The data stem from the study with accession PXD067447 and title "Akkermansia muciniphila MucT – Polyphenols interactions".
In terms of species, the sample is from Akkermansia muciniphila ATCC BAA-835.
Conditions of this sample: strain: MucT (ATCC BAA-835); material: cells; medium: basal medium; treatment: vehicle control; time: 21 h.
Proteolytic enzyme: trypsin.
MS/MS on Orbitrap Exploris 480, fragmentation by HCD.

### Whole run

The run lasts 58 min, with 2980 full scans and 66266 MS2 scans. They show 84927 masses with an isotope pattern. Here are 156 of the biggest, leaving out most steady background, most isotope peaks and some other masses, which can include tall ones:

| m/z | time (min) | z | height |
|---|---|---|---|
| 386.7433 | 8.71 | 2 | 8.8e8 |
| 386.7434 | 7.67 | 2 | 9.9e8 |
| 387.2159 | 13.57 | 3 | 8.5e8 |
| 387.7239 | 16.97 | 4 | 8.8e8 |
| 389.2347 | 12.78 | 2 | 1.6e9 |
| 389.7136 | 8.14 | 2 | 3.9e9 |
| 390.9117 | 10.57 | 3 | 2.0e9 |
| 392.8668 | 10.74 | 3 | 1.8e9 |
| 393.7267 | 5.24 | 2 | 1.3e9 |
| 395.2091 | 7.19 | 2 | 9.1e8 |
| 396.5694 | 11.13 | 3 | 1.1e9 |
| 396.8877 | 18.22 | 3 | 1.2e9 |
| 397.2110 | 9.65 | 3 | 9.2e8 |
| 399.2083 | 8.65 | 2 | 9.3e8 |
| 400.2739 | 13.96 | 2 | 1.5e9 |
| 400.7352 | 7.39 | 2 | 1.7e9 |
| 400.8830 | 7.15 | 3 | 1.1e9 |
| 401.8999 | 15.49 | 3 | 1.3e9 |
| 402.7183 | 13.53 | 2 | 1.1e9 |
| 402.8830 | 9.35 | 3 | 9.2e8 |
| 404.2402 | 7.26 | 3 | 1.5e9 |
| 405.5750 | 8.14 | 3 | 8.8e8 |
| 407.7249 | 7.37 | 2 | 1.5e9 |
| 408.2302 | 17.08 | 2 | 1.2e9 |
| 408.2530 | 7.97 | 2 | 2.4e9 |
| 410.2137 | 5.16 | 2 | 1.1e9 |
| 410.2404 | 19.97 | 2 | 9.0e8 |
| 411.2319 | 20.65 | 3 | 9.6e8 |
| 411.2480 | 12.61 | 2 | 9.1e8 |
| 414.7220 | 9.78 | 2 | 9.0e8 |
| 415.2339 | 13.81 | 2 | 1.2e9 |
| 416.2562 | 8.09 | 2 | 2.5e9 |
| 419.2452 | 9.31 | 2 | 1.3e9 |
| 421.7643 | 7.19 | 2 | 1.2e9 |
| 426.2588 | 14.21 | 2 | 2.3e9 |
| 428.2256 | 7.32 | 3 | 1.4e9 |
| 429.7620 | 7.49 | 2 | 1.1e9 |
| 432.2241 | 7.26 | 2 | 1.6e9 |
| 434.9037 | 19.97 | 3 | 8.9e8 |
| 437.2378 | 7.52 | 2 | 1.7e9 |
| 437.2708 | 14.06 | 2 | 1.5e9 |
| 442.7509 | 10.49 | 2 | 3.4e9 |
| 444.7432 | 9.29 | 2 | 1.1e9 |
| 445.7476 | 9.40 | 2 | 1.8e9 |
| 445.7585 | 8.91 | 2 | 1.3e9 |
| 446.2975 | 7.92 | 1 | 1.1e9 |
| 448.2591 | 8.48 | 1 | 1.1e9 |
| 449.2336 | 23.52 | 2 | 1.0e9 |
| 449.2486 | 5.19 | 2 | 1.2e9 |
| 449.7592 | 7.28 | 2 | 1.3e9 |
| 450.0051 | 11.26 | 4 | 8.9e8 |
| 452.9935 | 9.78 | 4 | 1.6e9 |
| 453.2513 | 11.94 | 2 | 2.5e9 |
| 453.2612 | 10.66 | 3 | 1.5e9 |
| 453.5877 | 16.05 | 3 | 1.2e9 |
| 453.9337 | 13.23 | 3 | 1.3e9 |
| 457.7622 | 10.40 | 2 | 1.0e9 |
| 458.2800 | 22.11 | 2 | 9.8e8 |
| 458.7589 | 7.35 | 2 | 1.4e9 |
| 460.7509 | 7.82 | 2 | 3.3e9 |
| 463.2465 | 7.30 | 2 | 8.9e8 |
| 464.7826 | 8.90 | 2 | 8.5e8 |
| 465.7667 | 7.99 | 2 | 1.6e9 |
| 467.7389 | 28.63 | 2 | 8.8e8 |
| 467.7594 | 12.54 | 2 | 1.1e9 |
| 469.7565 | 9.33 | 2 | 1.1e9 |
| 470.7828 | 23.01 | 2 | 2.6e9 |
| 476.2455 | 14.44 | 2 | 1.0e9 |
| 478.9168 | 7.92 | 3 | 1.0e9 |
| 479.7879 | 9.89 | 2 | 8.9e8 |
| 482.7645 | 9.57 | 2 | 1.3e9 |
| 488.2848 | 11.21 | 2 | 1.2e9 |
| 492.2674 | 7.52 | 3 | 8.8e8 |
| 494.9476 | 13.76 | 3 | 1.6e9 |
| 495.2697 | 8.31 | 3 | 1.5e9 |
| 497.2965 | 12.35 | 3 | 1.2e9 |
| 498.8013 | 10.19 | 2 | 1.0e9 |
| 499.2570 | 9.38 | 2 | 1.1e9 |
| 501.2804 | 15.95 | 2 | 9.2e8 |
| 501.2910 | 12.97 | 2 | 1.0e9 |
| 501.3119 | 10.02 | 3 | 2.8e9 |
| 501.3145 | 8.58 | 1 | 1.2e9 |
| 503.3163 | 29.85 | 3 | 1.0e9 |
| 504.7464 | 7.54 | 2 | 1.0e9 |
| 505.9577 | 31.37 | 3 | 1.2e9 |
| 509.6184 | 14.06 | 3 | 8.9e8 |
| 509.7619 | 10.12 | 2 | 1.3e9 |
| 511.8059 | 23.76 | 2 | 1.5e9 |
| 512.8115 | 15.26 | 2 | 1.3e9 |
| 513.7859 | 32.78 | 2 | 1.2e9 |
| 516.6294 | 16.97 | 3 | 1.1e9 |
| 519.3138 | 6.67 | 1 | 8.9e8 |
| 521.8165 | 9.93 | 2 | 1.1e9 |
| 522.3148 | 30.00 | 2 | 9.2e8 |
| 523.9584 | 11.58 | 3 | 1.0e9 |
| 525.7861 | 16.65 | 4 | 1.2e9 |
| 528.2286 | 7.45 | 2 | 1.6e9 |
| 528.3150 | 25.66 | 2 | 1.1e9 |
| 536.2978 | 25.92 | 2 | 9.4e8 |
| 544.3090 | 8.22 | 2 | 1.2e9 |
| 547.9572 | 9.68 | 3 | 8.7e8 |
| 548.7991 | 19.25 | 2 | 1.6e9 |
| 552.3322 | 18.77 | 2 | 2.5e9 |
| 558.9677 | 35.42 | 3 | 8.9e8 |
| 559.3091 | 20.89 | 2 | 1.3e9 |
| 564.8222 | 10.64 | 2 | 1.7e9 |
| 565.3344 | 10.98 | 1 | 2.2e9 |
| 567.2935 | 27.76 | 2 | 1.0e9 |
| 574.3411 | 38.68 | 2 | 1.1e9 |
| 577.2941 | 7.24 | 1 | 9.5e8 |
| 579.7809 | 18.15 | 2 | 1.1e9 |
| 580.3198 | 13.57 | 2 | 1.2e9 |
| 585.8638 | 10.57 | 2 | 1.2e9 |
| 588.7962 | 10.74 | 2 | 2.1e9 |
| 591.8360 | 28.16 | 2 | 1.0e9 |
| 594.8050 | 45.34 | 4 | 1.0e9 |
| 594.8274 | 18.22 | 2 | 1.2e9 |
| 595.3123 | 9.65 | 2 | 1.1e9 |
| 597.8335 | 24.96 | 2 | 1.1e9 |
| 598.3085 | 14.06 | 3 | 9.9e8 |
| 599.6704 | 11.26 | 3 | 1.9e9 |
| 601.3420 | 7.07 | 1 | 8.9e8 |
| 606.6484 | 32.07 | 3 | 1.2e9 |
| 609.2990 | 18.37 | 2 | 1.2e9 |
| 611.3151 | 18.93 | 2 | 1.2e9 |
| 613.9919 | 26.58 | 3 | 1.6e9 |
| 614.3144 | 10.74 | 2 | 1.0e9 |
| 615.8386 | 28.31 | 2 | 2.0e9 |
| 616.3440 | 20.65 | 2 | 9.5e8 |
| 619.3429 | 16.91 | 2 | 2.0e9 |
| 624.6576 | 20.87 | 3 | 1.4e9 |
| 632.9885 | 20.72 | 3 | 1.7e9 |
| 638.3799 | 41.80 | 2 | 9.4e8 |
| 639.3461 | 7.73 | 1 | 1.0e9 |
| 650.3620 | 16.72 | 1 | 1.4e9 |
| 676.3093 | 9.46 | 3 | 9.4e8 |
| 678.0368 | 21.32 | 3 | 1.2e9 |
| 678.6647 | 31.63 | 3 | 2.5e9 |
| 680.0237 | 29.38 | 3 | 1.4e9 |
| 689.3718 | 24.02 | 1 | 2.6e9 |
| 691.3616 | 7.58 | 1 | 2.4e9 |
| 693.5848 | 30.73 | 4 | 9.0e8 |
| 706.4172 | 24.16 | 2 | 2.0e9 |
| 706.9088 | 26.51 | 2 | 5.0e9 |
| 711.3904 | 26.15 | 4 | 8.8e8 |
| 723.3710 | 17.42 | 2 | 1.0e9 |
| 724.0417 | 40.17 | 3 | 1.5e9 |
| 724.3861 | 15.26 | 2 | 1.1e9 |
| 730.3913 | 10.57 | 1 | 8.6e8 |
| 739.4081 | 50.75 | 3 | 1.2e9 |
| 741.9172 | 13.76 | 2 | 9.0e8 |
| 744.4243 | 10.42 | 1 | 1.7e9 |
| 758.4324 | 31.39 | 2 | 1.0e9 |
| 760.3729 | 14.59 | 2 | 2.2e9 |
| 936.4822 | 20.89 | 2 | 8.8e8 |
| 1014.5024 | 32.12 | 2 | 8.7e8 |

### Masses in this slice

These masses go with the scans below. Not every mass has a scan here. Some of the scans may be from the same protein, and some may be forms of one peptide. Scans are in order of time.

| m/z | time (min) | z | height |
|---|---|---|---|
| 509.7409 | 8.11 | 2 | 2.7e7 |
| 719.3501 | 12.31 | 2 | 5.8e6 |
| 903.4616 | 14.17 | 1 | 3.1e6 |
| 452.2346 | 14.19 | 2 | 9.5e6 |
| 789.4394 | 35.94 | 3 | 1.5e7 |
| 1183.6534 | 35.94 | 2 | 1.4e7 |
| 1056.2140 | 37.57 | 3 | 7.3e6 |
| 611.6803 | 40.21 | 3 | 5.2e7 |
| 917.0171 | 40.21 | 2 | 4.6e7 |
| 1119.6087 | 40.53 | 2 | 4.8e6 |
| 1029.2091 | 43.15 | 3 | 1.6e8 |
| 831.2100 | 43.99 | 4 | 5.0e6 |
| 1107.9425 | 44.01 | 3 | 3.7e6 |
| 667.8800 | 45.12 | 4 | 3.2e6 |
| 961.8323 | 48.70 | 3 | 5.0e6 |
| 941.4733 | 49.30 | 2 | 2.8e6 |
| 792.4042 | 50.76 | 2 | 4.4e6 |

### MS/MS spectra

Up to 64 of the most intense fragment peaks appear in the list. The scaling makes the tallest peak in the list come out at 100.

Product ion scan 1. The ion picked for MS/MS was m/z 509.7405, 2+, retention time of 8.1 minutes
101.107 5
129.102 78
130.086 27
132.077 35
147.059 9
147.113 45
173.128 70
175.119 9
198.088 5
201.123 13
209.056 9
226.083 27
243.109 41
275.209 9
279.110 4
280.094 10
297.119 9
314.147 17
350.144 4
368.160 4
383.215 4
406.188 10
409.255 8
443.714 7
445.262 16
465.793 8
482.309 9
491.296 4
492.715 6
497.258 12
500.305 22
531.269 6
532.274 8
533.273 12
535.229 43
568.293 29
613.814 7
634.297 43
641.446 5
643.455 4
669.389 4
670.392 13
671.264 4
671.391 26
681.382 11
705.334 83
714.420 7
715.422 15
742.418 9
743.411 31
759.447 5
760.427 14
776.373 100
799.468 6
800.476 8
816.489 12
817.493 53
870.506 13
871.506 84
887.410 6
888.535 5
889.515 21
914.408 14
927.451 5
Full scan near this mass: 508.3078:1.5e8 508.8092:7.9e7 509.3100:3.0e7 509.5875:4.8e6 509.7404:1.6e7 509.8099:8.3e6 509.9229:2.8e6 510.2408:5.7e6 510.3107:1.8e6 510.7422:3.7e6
Proposed peptide: NQAAVEC[Propionamide]GR
Probability correct: 75%
Runners-up: something else (prob. 25%)
Assignments:
175.119	y1
226.083	b2-NH3
243.109	b2
297.119	b3-NH3
314.147	b3
368.160	b4-NH3
406.188	y3
443.714	y8-H2O++
535.229	y4
634.297	y5
705.334	y6
776.373	y7
887.410	y8-NH3

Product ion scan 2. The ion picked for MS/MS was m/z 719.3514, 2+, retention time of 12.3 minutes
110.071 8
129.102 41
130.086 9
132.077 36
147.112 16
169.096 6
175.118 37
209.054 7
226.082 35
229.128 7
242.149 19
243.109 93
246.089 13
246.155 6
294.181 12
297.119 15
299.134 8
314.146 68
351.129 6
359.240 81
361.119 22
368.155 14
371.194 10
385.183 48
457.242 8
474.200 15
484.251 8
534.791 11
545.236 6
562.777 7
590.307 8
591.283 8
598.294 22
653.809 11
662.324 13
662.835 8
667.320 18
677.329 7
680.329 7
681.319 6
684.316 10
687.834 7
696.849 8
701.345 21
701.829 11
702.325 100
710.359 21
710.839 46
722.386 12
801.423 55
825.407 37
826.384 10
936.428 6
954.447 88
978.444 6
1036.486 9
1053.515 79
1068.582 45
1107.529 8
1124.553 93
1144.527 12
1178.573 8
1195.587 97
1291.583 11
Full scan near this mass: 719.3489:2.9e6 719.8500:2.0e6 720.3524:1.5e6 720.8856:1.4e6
Proposed peptide: NQAAVECGRSQFK
Probability correct: 99%
Assignments:
129.102	y1-H2O
130.086	y1-NH3
147.112	y1
226.082	b2-NH3
242.149	internal AAV
243.109	b2
294.181	y2
297.119	b3-NH3
314.146	b3
368.155	b4-NH3
371.194	internal AAVE
385.183	b4
484.251	b5
562.777	y10++
598.294	y11++
653.809	y12-NH3++
662.324	y12++
710.839	parent-NH3++
722.386	y6
825.407	y7
936.428	y8-H2O
954.447	y8
1036.486	y9-NH3
1053.515	y9
1107.529	y10-NH3
1124.553	y10
1144.527	b11
1178.573	y11-NH3
1195.587	y11
1291.583	b12

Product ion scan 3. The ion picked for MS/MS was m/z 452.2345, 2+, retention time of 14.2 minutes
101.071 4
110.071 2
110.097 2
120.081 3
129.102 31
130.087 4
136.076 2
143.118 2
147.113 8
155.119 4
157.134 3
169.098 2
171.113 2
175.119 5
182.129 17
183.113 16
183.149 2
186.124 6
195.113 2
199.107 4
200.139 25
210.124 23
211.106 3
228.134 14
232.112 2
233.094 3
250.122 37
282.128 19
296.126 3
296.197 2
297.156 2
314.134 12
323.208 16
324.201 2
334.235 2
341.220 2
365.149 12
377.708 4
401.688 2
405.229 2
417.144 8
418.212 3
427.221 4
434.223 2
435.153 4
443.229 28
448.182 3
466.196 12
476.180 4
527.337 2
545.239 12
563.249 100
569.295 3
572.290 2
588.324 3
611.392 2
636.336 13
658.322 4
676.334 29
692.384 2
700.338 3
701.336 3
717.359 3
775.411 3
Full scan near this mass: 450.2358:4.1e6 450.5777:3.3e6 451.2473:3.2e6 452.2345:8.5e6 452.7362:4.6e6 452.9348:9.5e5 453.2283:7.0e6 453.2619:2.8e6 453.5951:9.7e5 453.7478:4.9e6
Proposed peptide: QVIPTDCK
Probability correct: 99%
Assignments:
101.071	a1
129.102	y1-H2O
130.087	y1-NH3
147.113	y1
171.113	internal PT-CO
199.107	internal PT
200.139	a2
210.124	b2-H2O
211.106	b2-NH3
228.134	b2
232.112	y2-H2O
233.094	y2-NH3
250.122	y2
282.128	y5++
296.126	internal PTD-H2O
314.134	internal PTD
323.208	b3-H2O
341.220	b3
365.149	y3
417.144	internal PTDC
427.221	internal IPTD
443.229	parent-H2O++
448.182	y4-H2O
466.196	y4
545.239	y5-H2O
563.249	y5
636.336	b6-H2O
658.322	y6-H2O
676.334	y6

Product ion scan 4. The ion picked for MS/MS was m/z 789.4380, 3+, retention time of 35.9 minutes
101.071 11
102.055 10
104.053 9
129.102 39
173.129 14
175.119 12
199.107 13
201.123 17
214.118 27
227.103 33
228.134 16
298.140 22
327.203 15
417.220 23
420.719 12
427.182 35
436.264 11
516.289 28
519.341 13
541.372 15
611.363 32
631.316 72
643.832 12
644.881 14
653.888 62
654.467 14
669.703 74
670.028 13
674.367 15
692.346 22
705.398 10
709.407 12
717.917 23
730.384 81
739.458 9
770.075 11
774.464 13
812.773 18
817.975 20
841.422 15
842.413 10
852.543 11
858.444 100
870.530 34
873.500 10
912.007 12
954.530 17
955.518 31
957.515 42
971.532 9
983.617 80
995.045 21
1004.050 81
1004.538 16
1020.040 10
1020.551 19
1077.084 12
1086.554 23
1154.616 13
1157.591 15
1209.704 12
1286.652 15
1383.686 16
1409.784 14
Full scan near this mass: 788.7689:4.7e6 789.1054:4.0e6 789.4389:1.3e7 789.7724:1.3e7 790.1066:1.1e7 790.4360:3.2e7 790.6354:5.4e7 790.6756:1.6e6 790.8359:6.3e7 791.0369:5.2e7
Proposed peptide: KLVSIISELPEAEVQVDVNQR
Probability correct: 99%
Assignments:
101.071	imm(Q)
102.055	imm(E)
173.129	internal SI-CO
175.119	y1
199.107	internal PE-CO
201.123	internal SI
214.118	internal VN
227.103	internal PE
228.134	internal VQ
298.140	internal PEA
327.203	internal VQV
417.220	y3
420.719	y7-H2O++
427.182	internal PEAE
516.289	y4
541.372	b5
631.316	y5
692.346	y12++
705.398	b13++
730.384	y6
841.422	y7-NH3
858.444	y7
870.530	b8
957.515	y8
983.617	b9
1086.554	y9
1157.591	y10
1209.704	b11
1383.686	y12
1409.784	b13

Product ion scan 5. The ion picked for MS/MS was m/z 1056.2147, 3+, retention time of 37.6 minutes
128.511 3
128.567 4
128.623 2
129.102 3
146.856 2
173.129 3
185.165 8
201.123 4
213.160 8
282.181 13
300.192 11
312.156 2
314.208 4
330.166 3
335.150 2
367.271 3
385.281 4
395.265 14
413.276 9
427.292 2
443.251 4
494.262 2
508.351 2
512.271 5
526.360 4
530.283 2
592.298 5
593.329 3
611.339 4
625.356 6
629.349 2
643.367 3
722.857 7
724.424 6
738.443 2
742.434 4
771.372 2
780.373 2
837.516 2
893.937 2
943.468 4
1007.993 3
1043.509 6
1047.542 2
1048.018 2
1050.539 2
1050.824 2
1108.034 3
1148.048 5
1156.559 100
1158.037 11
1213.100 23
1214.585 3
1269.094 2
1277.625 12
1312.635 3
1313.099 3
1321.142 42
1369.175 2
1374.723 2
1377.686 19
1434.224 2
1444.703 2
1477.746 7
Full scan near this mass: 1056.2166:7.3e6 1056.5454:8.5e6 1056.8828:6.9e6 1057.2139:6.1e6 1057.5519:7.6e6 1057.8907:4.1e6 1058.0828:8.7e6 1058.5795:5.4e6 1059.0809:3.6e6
Proposed peptide: LVSIISELPEAEVQVDVNQRNQAAVECGR
Probability correct: 99%
Assignments:
173.129	internal SI-CO
185.165	a2
201.123	internal SI
213.160	b2
282.181	b3-H2O
300.192	b3
312.156	internal ISE-H2O
314.208	internal SII
330.166	internal ISE
335.150	y3
385.281	a4
395.265	b4-H2O
413.276	b4
443.251	internal IISE
508.351	b5-H2O
526.360	b5
722.857	y13++
724.424	b7-H2O
742.434	b7
771.372	y14-H2O++
780.373	y14++
837.516	b8-H2O
893.937	y16++
943.468	y17++
1007.993	y18++
1043.509	y19++
1050.539	parent-NH3+++
1108.034	y20++
1148.048	y21-NH3++
1156.559	y21++
1213.100	y22++
1214.585	y11-NH3
1269.094	y23-NH3++
1277.625	y23++
1312.635	y24-NH3++
1321.142	y24++
1369.175	y25-NH3++
1377.686	y25++
1434.224	y26++
1444.703	y13
1477.746	y27++

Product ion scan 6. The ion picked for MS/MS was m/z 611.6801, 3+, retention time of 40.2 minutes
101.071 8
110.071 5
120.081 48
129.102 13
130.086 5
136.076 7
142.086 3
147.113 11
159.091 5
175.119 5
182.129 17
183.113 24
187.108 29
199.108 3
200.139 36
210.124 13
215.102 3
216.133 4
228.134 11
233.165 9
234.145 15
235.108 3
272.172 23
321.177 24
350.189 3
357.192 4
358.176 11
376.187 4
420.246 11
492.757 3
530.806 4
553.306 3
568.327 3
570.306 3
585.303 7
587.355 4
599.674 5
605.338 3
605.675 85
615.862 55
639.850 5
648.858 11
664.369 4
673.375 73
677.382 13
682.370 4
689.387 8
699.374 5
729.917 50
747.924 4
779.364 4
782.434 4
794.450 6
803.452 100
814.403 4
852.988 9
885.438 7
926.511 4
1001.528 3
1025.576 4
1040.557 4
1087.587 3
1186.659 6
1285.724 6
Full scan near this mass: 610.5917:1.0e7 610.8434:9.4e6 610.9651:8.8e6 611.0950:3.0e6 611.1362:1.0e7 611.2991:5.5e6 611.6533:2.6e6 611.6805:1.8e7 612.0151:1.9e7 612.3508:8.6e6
Proposed peptide: QVFLDGLRQVASVVSSK
Probability correct: 99%
Assignments:
101.071	a1
120.081	imm(F)
129.102	y1-H2O
130.086	y1-NH3
147.113	y1
187.108	internal SV
200.139	a2
210.124	b2-H2O
216.133	y2-H2O
228.134	b2
234.145	y2
321.177	y3
357.192	b3-H2O
358.176	b3-NH3
376.187	internal FLD
420.246	y4
530.806	y10++
585.303	b5-H2O
587.355	y11++
605.338	b11-H2O++
605.675	parent-H2O+++
615.862	y12++
648.858	b12-H2O++
664.369	y13-H2O++
673.375	y13++
677.382	y7
729.917	y14++
747.924	b14-H2O++
794.450	y15-H2O++
803.452	y15++
852.988	y16++
1040.557	b9-NH3

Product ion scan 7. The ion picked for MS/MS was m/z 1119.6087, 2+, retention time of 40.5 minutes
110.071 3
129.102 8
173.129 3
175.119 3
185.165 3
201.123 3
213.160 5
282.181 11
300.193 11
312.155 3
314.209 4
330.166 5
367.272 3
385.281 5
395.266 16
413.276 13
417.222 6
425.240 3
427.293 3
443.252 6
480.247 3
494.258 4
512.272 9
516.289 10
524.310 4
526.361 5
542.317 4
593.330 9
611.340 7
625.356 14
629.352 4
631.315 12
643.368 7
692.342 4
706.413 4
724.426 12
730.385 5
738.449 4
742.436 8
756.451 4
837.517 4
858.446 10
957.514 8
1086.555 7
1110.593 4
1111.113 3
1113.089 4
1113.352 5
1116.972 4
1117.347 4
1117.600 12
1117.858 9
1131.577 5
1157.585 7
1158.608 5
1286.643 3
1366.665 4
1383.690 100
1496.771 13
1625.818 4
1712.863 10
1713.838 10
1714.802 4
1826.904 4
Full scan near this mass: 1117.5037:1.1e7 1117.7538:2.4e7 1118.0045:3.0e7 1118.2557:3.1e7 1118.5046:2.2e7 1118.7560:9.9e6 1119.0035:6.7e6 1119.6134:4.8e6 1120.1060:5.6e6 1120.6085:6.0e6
Against scan 4, this peptide measures about 128.09 Da lighter. Shared peaks include scan 4's y5, y6, y7, y8, y9, y10, y12 and y12++. Shifted by that mass: that scan's b5 to 413.276 (b4 here), b8 to 742.436 (b7 here).
Proposed peptide: LVSIISELPEAEVQVDVNQR
Probability correct: 99%
Assignments:
173.129	internal SI-CO
175.119	y1
185.165	a2
201.123	internal SI
213.160	b2
282.181	b3-H2O
300.193	b3
312.155	internal ISE-H2O
314.209	internal SII
330.166	internal ISE
385.281	a4
395.266	b4-H2O
413.276	b4
417.222	y3
443.252	internal IISE
516.289	y4
526.361	b5
631.315	y5
692.342	y12++
724.426	b7-H2O
730.385	y6
742.436	b7
837.517	b8-H2O
858.446	y7
957.514	y8
1086.555	y9
1110.593	parent-H2O++
1157.585	y10
1286.643	y11
1366.665	y12-NH3
1383.690	y12
1496.771	y13
1625.818	y14
1712.863	y15

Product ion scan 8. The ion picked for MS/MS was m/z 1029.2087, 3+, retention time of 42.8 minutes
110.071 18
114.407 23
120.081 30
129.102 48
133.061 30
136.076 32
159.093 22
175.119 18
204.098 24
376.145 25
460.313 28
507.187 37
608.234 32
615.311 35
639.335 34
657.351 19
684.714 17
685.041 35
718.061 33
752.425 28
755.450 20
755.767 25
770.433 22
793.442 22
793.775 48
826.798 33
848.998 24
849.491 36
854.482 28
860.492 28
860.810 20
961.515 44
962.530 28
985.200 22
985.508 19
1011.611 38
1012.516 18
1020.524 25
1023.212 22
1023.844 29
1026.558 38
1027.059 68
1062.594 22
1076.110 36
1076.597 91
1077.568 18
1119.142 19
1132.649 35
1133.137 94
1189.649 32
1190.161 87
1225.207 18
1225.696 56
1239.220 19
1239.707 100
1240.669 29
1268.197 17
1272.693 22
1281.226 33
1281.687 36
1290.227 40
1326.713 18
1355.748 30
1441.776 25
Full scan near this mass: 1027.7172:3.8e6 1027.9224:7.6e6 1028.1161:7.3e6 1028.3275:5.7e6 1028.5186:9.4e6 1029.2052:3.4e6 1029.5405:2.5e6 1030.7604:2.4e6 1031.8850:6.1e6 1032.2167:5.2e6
Proposed peptide: not identified

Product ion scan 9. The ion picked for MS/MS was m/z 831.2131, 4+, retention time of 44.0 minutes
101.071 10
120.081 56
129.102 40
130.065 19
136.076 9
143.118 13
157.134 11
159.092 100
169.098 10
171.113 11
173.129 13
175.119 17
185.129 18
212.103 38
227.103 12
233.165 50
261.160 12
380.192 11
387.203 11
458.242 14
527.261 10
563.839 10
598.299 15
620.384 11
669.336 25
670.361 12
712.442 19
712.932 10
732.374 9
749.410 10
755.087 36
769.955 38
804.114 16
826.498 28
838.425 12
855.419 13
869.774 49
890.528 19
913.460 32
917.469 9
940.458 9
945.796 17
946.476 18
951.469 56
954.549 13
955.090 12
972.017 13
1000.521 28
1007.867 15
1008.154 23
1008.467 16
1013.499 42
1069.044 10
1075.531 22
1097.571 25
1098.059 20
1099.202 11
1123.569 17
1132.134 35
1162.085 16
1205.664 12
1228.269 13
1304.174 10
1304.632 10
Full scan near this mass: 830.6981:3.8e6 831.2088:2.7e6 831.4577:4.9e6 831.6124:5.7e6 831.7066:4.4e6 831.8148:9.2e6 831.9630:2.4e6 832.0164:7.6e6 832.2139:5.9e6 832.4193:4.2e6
Proposed peptide: LALAETALEFPEEQQLDAILPTKAVGELRR
Probability correct: 90%
Assignments:
101.071	imm(Q)
120.081	imm(F)
157.134	a2
175.119	y1
185.129	b2
563.839	y10++
620.384	y11++
712.442	y13++
755.087	y20+++
769.955	y14++
804.114	y21+++
826.498	y15++
890.528	y16++
954.549	y17++
1132.134	y20++
1205.664	y21++

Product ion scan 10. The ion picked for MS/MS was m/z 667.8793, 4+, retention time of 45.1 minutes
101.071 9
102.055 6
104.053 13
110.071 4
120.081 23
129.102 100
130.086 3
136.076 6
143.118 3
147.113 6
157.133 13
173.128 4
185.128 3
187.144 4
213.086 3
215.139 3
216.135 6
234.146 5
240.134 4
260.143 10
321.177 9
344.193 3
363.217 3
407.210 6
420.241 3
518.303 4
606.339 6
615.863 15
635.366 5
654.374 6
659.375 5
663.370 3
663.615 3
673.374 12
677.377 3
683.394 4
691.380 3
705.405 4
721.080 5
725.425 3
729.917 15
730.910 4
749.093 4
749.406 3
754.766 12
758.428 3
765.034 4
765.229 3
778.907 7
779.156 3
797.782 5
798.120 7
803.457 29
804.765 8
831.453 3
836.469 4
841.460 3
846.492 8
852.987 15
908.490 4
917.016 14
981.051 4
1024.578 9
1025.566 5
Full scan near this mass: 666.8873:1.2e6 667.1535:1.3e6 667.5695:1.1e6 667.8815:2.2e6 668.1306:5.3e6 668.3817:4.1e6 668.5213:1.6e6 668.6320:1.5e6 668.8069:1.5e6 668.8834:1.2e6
Relative to scan 6, this peptide measures about 835.47 Da heavier. Recurring here: scan 6's y3, y4, y7, y12++, y13++, y14++, y15++ and y16++.
Proposed peptide: MKFTISKQVFLDGLRQVASVVSSK
Probability correct: 99%
Assignments:
101.071	imm(Q)
104.053	imm(M)
120.081	imm(F)
129.102	y1-H2O
130.086	y1-NH3
147.113	y1
187.144	internal TI-CO
215.139	internal TI
216.135	y2-H2O
234.146	y2
260.143	b2
321.177	y3
344.193	internal SKQ
407.210	b3
420.241	y4
606.339	y6
615.863	y12++
654.374	y18+++
659.375	y7-H2O
663.370	parent-H2O++++
663.615	parent-NH3++++
673.374	y13++
677.377	y7
683.394	y19+++
721.080	y20+++
729.917	y14++
754.766	y21+++
758.428	y8-H2O
803.457	y15++
836.469	b7
841.460	b23+++
846.492	y23+++
852.987	y16++
908.490	y17-NH3++
917.016	y17++
981.051	y18++
1024.578	y19++

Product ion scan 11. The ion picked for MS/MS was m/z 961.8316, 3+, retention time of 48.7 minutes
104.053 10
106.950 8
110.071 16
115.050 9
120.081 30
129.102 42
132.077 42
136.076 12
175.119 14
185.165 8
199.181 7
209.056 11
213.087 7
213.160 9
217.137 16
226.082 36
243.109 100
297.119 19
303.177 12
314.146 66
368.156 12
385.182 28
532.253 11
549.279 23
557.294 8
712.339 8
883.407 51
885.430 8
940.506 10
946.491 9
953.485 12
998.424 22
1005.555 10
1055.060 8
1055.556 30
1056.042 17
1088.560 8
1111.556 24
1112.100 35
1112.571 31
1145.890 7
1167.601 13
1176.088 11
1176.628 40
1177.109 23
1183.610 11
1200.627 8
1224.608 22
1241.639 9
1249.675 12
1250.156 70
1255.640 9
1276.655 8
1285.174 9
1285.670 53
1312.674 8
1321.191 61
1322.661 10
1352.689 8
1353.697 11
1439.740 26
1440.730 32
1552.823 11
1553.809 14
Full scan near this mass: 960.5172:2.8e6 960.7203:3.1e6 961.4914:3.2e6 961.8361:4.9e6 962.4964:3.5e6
Proposed peptide: NQAAFEIN[Deamidated]DTLLISKLIDGNYPNYR
Probability correct: 90%
Assignments:
120.081	imm(F)
136.076	imm(Y)
175.119	y1
226.082	b2-NH3
243.109	b2
297.119	b3-NH3
314.146	b3
368.156	b4-NH3
385.182	b4
532.253	b5
549.279	y4
712.339	y5
883.407	y7
940.506	y16++
998.424	y8
1055.556	y18++
1112.100	y19++
1167.601	y20-H2O++
1176.628	y20++
1224.608	y10
1241.639	y21-NH3++
1250.156	y21++
1276.655	y22-H2O++
1285.670	y22++
1312.674	y23-NH3++
1321.191	y23++
1352.689	y11
1353.697	y11 isotope
1439.740	y12
1440.730	y12 isotope
1552.823	y13

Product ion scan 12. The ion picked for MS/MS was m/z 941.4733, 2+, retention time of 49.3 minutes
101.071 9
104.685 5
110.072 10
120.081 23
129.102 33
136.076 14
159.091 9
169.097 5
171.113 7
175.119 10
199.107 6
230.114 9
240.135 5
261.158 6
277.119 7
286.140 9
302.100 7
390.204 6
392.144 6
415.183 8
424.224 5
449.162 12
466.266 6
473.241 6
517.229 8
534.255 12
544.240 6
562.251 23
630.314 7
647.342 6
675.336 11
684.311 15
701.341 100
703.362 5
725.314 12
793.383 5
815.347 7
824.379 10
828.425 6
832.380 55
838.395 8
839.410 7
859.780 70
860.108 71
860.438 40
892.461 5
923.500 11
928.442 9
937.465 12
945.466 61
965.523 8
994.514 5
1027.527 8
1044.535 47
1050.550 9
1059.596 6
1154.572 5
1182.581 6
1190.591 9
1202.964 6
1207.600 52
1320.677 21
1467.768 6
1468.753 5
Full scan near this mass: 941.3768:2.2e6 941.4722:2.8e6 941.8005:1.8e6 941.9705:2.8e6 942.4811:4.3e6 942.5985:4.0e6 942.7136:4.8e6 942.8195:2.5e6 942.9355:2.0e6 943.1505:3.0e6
Proposed peptide: IGDEFLYVLMPMRSPN
Probability correct: 90%
Assignments:
120.081	imm(F)
136.076	imm(Y)
171.113	b2
230.114	y2
261.158	internal FL
277.119	internal EF
286.140	b3
302.100	internal GDE
390.204	internal EFL
392.144	internal DEF
415.183	b4
424.224	internal FLY
534.255	a5
544.240	b5-H2O
562.251	b5
647.342	a6
675.336	b6
684.311	y6-NH3
701.341	y6
815.347	y7-NH3
832.380	y7
838.395	b7
928.442	y8-NH3
937.465	b8
945.466	y8
1044.535	y9
1050.550	b9
1207.600	y10
1320.677	y11

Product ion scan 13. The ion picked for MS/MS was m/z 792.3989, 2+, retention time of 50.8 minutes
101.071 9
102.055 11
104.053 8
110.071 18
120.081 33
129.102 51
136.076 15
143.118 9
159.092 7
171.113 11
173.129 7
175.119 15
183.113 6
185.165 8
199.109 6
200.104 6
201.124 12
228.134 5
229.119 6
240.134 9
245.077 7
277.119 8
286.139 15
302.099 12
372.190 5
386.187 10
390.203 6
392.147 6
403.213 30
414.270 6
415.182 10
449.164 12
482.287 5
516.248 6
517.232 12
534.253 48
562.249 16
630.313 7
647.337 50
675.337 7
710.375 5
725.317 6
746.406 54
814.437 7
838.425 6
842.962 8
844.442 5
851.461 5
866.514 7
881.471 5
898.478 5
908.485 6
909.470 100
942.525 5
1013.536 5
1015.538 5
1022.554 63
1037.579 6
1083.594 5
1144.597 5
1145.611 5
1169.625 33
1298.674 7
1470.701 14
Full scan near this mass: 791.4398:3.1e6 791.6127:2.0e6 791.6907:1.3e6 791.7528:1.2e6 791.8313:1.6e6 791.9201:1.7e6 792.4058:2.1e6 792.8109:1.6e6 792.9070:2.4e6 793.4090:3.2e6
Relative to scan 12, this peptide measures about 298.15 Da lighter. Shared peaks include scan 12's b2, b3, b4, b5 and b6. Moved by the same mass: scan 12's y10 to 909.470 (y7 here).
Proposed peptide: IGDEFLYVLMPMR
Probability correct: 90%
Assignments:
102.055	imm(E)
104.053	imm(M)
120.081	imm(F)
136.076	imm(Y)
143.118	a2
171.113	b2
175.119	y1
245.077	internal DE
277.119	internal EF
286.139	b3
302.099	internal GDE
372.190	internal EFL-H2O
386.187	y3-NH3
390.203	internal EFL
392.147	internal DEF
403.213	y3
415.182	b4
449.164	internal GDEF
517.232	y4-NH3
534.253	y4
562.249	b5
630.313	y5-NH3
647.337	y5
675.337	b6
746.406	y6
909.470	y7
1022.554	y8
1169.625	y9
1298.674	y10
1470.701	y12

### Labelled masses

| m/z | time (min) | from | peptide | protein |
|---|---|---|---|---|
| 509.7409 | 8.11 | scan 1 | NQAAVEC[Propionamide]GR (uncertain) | Beta sliding clamp (B2UQB4), if the peptide is right |
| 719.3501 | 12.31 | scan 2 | NQAAVECGRSQFK | Beta sliding clamp (B2UQB4) |
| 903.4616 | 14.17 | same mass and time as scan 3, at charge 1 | QVIPTDCK | Beta sliding clamp (B2UQB4) |
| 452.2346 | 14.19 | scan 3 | QVIPTDCK | Beta sliding clamp (B2UQB4) |
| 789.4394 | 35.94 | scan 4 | KLVSIISELPEAEVQVDVNQR | Beta sliding clamp (B2UQB4) |
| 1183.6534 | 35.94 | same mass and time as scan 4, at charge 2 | KLVSIISELPEAEVQVDVNQR | Beta sliding clamp (B2UQB4) |
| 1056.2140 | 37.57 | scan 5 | LVSIISELPEAEVQVDVNQRNQAAVECGR | Beta sliding clamp (B2UQB4) |
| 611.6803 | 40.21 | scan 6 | QVFLDGLRQVASVVSSK | Beta sliding clamp (B2UQB4) |
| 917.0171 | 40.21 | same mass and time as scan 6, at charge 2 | QVFLDGLRQVASVVSSK | Beta sliding clamp (B2UQB4) |
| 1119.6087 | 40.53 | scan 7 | LVSIISELPEAEVQVDVNQR | Beta sliding clamp (B2UQB4) |
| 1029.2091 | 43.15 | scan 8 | unlabelled | - |
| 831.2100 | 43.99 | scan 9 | LALAETALEFPEEQQLDAILPTKAVGELRR | Beta sliding clamp (B2UQB4) |
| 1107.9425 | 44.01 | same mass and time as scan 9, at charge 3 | LALAETALEFPEEQQLDAILPTKAVGELRR | Beta sliding clamp (B2UQB4) |
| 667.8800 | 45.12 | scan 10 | MKFTISKQVFLDGLRQVASVVSSK | Beta sliding clamp (B2UQB4) |
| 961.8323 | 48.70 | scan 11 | NQAAFEIN[Deamidated]DTLLISKLIDGNYPNYR | Beta sliding clamp (B2UQB4) |
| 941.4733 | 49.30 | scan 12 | IGDEFLYVLMPMRSPN | Beta sliding clamp (B2UQB4) |
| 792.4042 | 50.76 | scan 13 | IGDEFLYVLMPMR | Beta sliding clamp (B2UQB4) |

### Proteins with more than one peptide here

- Scans 2, 3, 4, 5, 6, 7, 9, 10, 11, 12 and 13: 11 peptides of Beta sliding clamp (Amuc_0816, B2UQB4). These scans cover residues 1-24, 73-106, 176-205, 220-252 and 351-366 of its 366 residues. Scan 1 may belong here too.